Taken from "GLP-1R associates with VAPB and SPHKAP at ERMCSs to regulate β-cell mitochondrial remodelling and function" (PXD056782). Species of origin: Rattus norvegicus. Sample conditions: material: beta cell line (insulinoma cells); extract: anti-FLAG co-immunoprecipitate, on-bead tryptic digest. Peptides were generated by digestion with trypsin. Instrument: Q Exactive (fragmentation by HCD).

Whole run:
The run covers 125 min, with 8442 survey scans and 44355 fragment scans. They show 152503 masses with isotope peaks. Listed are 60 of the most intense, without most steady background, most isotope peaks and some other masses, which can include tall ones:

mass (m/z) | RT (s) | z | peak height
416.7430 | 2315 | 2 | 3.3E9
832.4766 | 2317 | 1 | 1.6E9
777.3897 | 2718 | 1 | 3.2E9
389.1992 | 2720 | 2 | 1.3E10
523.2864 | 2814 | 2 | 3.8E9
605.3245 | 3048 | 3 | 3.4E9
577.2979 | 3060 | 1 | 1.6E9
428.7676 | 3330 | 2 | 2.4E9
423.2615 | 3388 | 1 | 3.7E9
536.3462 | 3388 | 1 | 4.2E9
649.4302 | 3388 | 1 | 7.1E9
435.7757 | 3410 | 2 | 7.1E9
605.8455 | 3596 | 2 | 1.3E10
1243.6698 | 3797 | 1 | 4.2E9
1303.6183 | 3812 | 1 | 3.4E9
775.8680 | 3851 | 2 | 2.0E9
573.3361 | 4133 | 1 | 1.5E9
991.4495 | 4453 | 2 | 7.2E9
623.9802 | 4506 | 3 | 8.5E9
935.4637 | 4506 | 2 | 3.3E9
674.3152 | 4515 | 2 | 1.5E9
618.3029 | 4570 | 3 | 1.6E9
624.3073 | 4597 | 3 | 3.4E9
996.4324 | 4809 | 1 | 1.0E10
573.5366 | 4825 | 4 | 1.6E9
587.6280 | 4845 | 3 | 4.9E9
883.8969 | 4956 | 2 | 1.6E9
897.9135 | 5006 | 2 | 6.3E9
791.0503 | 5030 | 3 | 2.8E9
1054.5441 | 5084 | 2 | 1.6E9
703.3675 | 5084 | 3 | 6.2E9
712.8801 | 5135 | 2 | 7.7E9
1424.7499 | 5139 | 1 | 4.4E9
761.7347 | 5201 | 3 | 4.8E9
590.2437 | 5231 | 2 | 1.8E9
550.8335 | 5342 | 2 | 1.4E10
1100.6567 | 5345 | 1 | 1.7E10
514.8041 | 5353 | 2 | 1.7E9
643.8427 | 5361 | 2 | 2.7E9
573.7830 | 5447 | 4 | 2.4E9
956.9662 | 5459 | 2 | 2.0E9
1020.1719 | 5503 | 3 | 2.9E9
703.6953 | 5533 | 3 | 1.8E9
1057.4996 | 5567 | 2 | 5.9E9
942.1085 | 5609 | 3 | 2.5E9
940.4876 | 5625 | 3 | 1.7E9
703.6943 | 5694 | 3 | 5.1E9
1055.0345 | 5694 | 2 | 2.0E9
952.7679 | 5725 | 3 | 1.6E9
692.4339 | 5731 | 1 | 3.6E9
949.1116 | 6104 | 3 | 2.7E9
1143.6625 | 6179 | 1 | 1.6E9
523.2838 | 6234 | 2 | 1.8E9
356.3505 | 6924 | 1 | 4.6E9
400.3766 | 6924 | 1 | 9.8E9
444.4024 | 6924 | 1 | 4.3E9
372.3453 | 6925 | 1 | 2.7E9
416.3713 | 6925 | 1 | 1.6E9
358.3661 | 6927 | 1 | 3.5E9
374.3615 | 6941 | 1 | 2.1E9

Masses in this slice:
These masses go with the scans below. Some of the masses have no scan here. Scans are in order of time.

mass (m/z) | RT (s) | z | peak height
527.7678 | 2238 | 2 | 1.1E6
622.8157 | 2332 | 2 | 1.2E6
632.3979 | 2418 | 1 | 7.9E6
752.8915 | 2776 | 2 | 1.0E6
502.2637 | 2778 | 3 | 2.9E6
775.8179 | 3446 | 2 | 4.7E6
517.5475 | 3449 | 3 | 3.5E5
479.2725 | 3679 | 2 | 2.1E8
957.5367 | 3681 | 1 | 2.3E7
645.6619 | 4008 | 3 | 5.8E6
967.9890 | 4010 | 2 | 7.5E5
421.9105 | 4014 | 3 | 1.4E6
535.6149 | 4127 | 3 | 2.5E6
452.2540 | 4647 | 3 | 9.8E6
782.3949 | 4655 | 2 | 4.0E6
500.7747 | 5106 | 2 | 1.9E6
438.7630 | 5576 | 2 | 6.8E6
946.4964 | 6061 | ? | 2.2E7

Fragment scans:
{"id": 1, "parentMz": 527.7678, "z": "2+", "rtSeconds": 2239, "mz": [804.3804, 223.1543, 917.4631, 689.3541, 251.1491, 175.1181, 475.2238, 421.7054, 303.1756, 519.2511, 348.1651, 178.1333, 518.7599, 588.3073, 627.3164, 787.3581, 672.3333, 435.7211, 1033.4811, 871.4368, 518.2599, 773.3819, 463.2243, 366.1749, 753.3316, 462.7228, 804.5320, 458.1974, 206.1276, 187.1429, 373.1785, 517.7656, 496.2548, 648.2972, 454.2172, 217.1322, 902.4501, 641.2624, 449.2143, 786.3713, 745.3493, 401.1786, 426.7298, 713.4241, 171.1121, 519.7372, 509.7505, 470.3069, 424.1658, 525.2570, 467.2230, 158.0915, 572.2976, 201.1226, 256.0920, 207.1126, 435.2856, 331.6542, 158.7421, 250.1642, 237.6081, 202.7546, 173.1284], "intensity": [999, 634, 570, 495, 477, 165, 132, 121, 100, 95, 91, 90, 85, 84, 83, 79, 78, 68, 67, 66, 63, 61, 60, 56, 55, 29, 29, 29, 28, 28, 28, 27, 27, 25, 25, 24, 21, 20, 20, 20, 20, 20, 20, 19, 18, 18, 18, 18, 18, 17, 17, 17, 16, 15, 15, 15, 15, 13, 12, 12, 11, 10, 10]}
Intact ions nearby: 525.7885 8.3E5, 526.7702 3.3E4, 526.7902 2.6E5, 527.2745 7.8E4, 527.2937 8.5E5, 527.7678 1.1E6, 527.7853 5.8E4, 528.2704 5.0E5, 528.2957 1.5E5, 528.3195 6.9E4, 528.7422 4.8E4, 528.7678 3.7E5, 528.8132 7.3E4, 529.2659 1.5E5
What each peak is: 175.1181 is y1, 475.2238 is y4, 588.3073 is y5, 689.3541 is y6, 804.3804 is y7, 917.4631 is y8, 251.1491 is b2, 366.1749 is b3, 467.2230 is b4, 158.0915 is y1-NH3, 401.1786 is y3-NH3, 458.1974 is y4-NH3, 672.3333 is y6-NH3, 786.3713 is y7-H2O, 787.3581 is y7-NH3, 348.1651 is b3-H2O, 449.2143 is b4-H2O, 223.1543 is a2, 518.7599 is prec-H2O²⁺, 519.2511 is prec-NH3²⁺, 171.1121 is internal IG
Likeliest peptide: HLDTIGNER (almost certain)

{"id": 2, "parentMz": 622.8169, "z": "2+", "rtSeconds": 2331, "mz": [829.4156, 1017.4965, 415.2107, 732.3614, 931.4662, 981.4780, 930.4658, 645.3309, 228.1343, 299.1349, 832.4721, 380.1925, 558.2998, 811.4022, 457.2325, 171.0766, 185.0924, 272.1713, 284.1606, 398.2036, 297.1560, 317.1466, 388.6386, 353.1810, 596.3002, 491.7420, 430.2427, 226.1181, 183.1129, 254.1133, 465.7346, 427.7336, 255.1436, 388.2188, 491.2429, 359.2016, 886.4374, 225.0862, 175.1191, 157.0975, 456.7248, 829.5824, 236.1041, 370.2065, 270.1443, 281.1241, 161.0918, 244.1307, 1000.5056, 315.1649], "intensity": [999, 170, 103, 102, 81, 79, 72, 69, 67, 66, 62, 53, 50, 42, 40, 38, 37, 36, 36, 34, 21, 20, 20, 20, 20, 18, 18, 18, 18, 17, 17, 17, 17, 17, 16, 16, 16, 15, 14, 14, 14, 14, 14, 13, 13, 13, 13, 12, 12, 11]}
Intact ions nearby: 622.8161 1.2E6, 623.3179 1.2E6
What each peak is: 175.1191 is y1, 272.1713 is y2, 359.2016 is y3, 430.2427 is y4, 558.2998 is y6, 645.3309 is y7, 732.3614 is y8, 829.4156 is y9, 415.2107 is y9²⁺, 930.4658 is y10, 465.7346 is y10²⁺, 1017.4965 is y11, 228.1343 is b3, 315.1649 is b4, 255.1436 is y2-NH3, 811.4022 is y9-H2O, 456.7248 is y10-H2O²⁺, 297.1560 is b4-H2O, 398.2036 is b5-H2O, 157.0975 is internal GV, 185.0924 is internal PS, 226.1181 is internal GVS-H2O, 244.1307 is internal GVS, 931.4662 is y10 13C
Likeliest peptide: AGVSTPSSGAASPR (almost certain)

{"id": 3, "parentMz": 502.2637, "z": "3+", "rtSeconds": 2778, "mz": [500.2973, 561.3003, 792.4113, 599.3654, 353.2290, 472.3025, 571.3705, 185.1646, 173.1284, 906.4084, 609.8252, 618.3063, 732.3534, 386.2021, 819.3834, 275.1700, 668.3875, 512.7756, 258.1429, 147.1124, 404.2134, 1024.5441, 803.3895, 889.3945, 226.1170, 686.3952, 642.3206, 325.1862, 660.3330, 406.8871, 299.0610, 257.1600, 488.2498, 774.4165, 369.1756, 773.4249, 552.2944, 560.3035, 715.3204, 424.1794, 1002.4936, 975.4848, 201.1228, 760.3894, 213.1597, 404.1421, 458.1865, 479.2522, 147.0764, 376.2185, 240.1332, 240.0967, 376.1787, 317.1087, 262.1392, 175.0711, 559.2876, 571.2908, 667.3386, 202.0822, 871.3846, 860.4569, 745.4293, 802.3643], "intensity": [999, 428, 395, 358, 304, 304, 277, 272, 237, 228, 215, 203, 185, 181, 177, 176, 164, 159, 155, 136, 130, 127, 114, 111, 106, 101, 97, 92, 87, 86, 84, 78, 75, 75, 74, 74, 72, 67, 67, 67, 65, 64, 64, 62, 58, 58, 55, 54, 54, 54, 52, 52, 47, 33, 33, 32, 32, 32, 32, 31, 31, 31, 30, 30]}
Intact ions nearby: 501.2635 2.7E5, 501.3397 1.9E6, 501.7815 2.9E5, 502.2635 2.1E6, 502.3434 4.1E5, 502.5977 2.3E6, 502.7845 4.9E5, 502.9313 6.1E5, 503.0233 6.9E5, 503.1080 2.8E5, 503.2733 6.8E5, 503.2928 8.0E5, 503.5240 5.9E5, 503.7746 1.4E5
What each peak is: 147.1124 is y1, 275.1700 is y2, 404.2134 is y3, 618.3063 is y5, 732.3534 is y6, 819.3834 is y7, 906.4084 is y8, 353.2290 is b3, 500.2973 is b4, 599.3654 is b5, 686.3952 is b6, 773.4249 is b7, 1002.4936 is b9, 257.1600 is y2-H2O, 258.1429 is y2-NH3, 386.2021 is y3-H2O, 715.3204 is y6-NH3, 802.3643 is y7-NH3, 889.3945 is y8-NH3, 668.3875 is b6-H2O, 472.3025 is a4, 571.3705 is a5, 745.4293 is a7, 147.0764 is internal SS-CO, 175.0711 is internal SS, 202.0822 is internal SN, 317.1087 is internal SND, 404.1421 is internal SSND, 458.1865 is internal NDVE
Likeliest peptide: RPVFVSSNDVEQK (almost certain)

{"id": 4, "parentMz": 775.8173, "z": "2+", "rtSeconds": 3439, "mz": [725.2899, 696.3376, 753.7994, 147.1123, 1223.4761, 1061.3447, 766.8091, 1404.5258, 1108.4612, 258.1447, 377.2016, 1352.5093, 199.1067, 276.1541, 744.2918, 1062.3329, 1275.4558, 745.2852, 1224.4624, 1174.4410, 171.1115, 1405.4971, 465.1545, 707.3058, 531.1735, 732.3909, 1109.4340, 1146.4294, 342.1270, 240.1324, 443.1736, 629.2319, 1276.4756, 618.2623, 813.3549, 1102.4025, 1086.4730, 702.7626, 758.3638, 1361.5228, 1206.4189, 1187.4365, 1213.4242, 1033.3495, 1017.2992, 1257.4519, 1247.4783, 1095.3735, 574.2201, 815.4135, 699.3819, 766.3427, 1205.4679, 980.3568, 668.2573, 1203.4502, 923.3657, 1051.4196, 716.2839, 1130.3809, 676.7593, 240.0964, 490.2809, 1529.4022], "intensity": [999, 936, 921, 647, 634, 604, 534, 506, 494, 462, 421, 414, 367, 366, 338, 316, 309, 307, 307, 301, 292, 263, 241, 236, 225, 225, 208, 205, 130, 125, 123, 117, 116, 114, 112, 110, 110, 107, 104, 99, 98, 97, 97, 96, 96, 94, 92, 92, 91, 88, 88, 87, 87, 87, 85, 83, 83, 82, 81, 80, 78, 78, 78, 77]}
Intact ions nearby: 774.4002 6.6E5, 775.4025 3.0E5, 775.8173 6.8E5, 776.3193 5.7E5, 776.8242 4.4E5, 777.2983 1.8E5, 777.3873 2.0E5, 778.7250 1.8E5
What each peak is: 147.1123 is y1, 276.1541 is y2, 377.2016 is y3, 490.2809 is y4, 1051.4196 is y9, 1108.4612 is y10, 1223.4761 is y11, 1352.5093 is y12, 676.7593 is y12²⁺, 725.2899 is y13²⁺, 199.1067 is b2, 443.1736 is b4, 1061.3447 is b10, 1174.4410 is b11, 1275.4558 is b12, 1404.5258 is b13, 258.1447 is y2-H2O, 813.3549 is y7-H2O, 1205.4679 is y11-H2O, 668.2573 is y12-NH3²⁺, 716.2839 is y13-H2O²⁺, 1257.4519 is b12-H2O, 171.1115 is a2, 1033.3495 is a10, 1146.4294 is a11, 1247.4783 is a12, 766.8091 is prec-H2O²⁺, 342.1270 is internal PED
Likeliest peptide: TPEDGGYSCEITEK with a sodium ion in place of a proton (+21.982 Da) (unlocalised) (highly likely)

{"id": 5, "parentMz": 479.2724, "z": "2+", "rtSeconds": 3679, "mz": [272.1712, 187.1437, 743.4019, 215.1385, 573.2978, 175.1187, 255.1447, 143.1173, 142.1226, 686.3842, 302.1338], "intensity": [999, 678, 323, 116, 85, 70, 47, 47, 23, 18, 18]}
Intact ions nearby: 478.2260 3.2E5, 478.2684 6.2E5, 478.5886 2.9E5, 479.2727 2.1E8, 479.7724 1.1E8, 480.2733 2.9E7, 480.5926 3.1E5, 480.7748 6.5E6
What each peak is: 175.1187 is y1, 272.1712 is y2, 573.2978 is y5, 743.4019 is y7, 215.1385 is b2, 255.1447 is y2-NH3, 187.1437 is a2, 302.1338 is internal SVD
Likeliest peptide: TIGISVDPR (almost certain)

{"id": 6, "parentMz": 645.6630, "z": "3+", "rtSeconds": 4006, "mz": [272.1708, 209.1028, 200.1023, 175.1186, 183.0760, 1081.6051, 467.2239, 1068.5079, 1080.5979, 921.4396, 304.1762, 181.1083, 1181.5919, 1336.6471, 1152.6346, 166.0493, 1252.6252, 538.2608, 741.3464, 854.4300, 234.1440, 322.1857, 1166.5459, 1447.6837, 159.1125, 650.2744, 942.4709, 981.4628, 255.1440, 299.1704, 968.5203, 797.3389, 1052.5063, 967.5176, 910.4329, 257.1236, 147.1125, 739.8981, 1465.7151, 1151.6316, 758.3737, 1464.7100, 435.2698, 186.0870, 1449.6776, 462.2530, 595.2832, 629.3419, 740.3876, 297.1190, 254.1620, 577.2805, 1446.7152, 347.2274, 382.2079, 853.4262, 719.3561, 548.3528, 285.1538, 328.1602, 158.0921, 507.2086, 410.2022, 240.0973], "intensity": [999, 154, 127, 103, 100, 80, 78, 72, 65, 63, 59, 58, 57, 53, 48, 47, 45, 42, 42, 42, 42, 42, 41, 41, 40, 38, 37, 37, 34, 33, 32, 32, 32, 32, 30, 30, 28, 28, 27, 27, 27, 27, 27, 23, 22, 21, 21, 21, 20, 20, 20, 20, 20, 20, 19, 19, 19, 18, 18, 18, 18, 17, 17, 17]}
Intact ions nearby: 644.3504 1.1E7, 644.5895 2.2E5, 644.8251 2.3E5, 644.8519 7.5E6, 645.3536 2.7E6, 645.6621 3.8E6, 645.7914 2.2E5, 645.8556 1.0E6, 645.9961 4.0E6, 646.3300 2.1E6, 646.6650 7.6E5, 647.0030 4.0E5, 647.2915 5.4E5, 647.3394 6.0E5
What each peak is: 175.1186 is y1, 272.1708 is y2, 758.3737 is y6, 921.4396 is y7, 1068.5079 is y8, 1181.5919 is y9, 1252.6252 is y10, 719.3561 is y12²⁺, 200.1023 is b2, 328.1602 is b3, 158.0921 is y1-NH3, 254.1620 is y2-H2O, 255.1440 is y2-NH3, 741.3464 is y6-NH3, 183.0760 is b2-NH3, 595.2832 is b6-NH3, 186.0870 is internal QG, 257.1236 is internal QQ, 285.1538 is internal GLN, 299.1704 is internal QGL
Likeliest peptide: AQQGLNAALFYENKDPR (almost certain)

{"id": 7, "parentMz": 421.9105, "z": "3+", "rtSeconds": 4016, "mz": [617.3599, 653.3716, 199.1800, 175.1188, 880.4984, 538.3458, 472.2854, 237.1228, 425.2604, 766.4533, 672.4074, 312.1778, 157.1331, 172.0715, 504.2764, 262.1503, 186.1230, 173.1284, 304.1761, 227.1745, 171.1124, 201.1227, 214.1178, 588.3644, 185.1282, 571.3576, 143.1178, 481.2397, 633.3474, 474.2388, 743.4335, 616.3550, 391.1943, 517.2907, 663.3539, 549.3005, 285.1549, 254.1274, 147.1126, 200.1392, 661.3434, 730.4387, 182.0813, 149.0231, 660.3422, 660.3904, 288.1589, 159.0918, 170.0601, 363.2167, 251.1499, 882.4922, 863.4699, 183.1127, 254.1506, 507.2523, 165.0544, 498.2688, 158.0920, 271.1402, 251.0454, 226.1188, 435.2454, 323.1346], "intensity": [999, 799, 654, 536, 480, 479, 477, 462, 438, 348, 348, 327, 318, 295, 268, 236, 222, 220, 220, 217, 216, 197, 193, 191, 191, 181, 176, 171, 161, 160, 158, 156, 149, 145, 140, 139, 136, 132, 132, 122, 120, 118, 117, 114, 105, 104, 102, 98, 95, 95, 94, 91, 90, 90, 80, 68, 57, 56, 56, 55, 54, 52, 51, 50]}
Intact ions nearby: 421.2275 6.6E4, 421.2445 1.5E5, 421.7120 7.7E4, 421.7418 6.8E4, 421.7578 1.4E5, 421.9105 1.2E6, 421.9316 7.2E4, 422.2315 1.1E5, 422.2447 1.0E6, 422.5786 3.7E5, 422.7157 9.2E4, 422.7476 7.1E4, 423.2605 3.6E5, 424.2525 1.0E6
What each peak is: 175.1188 is y1, 312.1778 is y2, 425.2604 is y3, 538.3458 is y4, 653.3716 is y5, 766.4533 is y6, 880.4984 is y7, 171.1124 is b2, 285.1549 is b3, 498.2688 is b5, 158.0920 is y1-NH3, 863.4699 is y7-NH3, 481.2397 is b5-NH3, 143.1178 is a2, 271.1402 is internal GNV
Likeliest peptide: LGNVNIDIIHR (almost certain)

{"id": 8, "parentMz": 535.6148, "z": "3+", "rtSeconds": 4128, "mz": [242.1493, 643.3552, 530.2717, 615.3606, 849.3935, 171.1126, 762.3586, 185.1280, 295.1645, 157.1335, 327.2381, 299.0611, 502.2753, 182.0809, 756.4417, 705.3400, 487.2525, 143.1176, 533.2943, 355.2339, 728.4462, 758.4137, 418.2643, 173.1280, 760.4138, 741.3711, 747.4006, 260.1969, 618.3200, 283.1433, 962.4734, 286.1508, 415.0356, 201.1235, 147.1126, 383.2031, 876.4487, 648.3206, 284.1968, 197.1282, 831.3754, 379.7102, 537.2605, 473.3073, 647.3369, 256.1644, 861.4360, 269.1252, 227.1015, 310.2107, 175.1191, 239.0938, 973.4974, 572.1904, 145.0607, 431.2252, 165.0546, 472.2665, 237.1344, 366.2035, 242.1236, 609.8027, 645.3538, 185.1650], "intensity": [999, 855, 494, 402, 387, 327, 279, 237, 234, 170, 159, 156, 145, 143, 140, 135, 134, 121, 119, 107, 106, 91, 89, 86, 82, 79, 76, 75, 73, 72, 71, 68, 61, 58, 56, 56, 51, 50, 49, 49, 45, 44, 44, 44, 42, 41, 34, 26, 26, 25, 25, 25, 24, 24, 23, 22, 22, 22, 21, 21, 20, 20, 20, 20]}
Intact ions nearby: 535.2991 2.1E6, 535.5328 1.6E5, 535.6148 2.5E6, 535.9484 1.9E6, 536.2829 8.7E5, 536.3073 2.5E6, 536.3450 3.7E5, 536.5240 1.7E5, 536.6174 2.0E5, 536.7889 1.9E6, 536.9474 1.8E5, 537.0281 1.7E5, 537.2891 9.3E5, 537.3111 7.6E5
What each peak is: 147.1126 is y1, 260.1969 is y2, 418.2643 is y4, 533.2943 is y5, 648.3206 is y6, 705.3400 is y7, 762.3586 is y8, 849.3935 is y9, 962.4734 is y10, 286.1508 is b2, 383.2031 is b3, 530.2717 is b4, 643.3552 is b5, 756.4417 is b6, 201.1235 is y4-NH3²⁺, 831.3754 is y9-H2O, 269.1252 is b2-NH3, 502.2753 is a4, 615.3606 is a5, 728.4462 is a6, 487.2525 is internal EPFL
Likeliest peptide: REPFLLSGGDDGTLK (almost certain)

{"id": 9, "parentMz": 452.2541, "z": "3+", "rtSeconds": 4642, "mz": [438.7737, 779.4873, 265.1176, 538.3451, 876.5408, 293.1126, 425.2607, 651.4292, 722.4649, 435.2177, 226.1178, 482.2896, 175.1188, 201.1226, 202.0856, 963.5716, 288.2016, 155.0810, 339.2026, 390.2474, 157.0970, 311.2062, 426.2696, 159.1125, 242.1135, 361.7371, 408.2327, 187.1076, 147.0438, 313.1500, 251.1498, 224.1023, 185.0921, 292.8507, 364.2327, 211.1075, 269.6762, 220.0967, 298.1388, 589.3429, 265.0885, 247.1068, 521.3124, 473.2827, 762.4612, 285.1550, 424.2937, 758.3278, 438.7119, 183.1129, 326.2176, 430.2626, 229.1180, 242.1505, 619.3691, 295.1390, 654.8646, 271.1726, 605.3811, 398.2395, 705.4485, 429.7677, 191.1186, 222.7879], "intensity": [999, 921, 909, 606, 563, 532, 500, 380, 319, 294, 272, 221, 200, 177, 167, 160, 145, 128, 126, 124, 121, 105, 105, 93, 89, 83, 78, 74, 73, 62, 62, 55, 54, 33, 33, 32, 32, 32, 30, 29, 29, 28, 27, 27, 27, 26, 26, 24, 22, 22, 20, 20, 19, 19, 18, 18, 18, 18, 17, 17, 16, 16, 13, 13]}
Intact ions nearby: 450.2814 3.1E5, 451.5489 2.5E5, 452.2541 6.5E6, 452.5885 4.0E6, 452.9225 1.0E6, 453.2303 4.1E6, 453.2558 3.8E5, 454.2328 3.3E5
What each peak is: 175.1188 is y1, 288.2016 is y2, 425.2607 is y3, 538.3451 is y4, 269.6762 is y4²⁺, 651.4292 is y5, 326.2176 is y5²⁺, 722.4649 is y6, 361.7371 is y6²⁺, 779.4873 is y7, 390.2474 is y7²⁺, 876.5408 is y8, 438.7737 is y8²⁺, 963.5716 is y9, 482.2896 is y9²⁺, 293.1126 is b2, 271.1726 is y2-NH3, 408.2327 is y3-NH3, 762.4612 is y7-NH3, 430.2626 is y8-NH3²⁺, 473.2827 is y9-H2O²⁺, 265.1176 is a2, 155.0810 is internal PG, 157.0970 is internal SP-CO, 159.1125 is internal VS-CO, 185.0921 is internal SP, 187.1076 is internal VS, 201.1226 is internal EV-CO, 211.1075 is internal EV-H2O, 224.1023 is internal SPG-H2O, 226.1178 is internal PGA, 229.1180 is internal EV, 242.1135 is internal SPG, 242.1505 is internal GAL, 251.1498 is internal LH, 313.1500 is internal SPGA, 339.2026 is internal PGAL, 364.2327 is internal LLH, 589.3429 is internal PGALLH
Likeliest peptide: YEVSPGALLHLR (almost certain)

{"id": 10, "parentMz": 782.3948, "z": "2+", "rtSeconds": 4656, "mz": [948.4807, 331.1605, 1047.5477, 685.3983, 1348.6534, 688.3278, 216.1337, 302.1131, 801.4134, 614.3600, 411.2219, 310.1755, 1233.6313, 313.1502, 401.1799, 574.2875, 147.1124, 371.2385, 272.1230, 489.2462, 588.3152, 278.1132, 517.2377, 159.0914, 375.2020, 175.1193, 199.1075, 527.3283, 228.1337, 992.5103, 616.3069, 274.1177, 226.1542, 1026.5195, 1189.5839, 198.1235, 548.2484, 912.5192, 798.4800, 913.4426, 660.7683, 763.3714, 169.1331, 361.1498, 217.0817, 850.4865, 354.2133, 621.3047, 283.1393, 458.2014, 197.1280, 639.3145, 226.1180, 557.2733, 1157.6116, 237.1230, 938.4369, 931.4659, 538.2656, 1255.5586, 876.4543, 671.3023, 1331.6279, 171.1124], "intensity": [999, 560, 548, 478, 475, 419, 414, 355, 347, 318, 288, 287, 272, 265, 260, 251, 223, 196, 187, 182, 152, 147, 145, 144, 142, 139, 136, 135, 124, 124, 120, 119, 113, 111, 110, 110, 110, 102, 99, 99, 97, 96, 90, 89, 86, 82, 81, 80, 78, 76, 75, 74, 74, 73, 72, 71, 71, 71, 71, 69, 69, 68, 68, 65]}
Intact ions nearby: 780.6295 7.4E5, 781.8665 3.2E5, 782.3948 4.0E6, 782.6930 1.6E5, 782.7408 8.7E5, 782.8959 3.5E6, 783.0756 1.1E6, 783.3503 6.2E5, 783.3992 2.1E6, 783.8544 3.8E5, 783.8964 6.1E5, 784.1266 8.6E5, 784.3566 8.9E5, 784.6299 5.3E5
What each peak is: 147.1124 is y1, 310.1755 is y2, 411.2219 is y3, 574.2875 is y4, 688.3278 is y5, 801.4134 is y6, 948.4807 is y7, 1047.5477 is y8, 1233.6313 is y9, 1348.6534 is y10, 216.1337 is b2, 331.1605 is b3, 517.2377 is b4, 616.3069 is b5, 763.3714 is b6, 876.4543 is b7, 671.3023 is y5-NH3, 1331.6279 is y10-NH3, 198.1235 is b2-H2O, 199.1075 is b2-NH3, 313.1502 is b3-H2O, 489.2462 is a4, 588.3152 is a5, 228.1337 is internal IN, 274.1177 is internal DW-CO, 278.1132 is internal NY, 302.1131 is internal DW, 375.2020 is internal FIN, 401.1799 is internal DWV, 538.2656 is internal FINY, 548.2484 is internal DWVF, 159.0914 is Imm-W
Likeliest peptide: SKDWVFINYTYK (about even) / SKDWVFLNYTYK (about even)

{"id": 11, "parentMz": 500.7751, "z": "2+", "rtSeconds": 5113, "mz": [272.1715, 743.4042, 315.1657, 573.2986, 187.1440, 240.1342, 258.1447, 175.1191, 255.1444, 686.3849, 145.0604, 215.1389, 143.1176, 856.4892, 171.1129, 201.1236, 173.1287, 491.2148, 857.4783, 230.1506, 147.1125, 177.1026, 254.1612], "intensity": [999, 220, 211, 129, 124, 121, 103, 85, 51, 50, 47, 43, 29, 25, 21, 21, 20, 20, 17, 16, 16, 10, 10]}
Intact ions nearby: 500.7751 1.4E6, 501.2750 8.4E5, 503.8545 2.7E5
Against scan 5, this peptide measures about 43.01 Da heavier. The peaks in common include scan 5's y1, y2, y5 and y7. Moved by the same mass: scan 5's b2 to 258.1447.
What each peak is: 175.1191 is y1, 272.1715 is y2, 573.2986 is y5, 686.3849 is y6, 743.4042 is y7, 856.4892 is y8, 145.0604 is b1, 258.1447 is b2, 315.1657 is b3, 254.1612 is y2-H2O, 255.1444 is y2-NH3, 240.1342 is b2-H2O, 230.1506 is a2, 143.1176 is internal IG-CO, 171.1129 is internal IG, 173.1287 is internal IS-CO, 201.1236 is internal IS
Likeliest peptide: [+43.0058]-TIGISVDPR (highly likely)

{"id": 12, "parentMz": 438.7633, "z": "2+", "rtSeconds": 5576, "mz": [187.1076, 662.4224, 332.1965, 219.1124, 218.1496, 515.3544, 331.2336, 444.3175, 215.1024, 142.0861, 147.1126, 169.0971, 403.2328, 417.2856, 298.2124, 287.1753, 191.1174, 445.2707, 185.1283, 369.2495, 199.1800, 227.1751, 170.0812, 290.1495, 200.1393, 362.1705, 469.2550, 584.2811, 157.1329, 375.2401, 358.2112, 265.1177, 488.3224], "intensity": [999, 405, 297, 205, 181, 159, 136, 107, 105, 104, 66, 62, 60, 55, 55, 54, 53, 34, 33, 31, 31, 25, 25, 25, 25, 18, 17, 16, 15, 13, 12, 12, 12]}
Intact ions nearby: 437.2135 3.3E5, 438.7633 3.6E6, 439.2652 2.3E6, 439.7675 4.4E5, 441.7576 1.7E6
What each peak is: 147.1126 is y1, 218.1496 is y2, 331.2336 is y3, 444.3175 is y4, 515.3544 is y5, 662.4224 is y6, 215.1024 is b2, 362.1705 is b3, 200.1393 is y2-H2O, 187.1076 is a2, 157.1329 is internal AL-CO, 185.1283 is internal AL, 191.1174 is internal FA-CO, 199.1800 is internal LI-CO, 219.1124 is internal FA, 227.1751 is internal LI, 298.2124 is internal ALI, 332.1965 is internal FAL, 369.2495 is internal ALIA
Likeliest peptide: DVFALIAK (almost certain)

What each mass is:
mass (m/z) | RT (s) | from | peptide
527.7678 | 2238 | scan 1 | HLDTIGNER
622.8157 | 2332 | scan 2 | AGVSTPSSGAASPR
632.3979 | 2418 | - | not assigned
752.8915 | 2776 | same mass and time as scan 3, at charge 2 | RPVFVSSNDVEQK
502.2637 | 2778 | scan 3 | RPVFVSSNDVEQK
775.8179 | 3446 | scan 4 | TPEDGGYSCEITEK + a sodium ion in place of a proton (+21.982 Da) (site open)
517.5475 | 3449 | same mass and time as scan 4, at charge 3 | TPEDGGYSCEITEK plus a sodium ion in place of a proton (+21.982 Da), site not determined
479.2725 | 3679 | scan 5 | TIGISVDPR
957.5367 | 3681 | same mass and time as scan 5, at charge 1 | TIGISVDPR
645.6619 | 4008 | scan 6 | AQQGLNAALFYENKDPR
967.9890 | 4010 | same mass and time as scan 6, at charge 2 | AQQGLNAALFYENKDPR
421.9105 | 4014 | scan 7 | LGNVNIDIIHR
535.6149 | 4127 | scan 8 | REPFLLSGGDDGTLK
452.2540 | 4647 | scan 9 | YEVSPGALLHLR
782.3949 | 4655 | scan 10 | SKDWVFINYTYK (I or L uncertain)
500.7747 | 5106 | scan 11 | [+43.0058]-TIGISVDPR
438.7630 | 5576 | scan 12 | DVFALIAK
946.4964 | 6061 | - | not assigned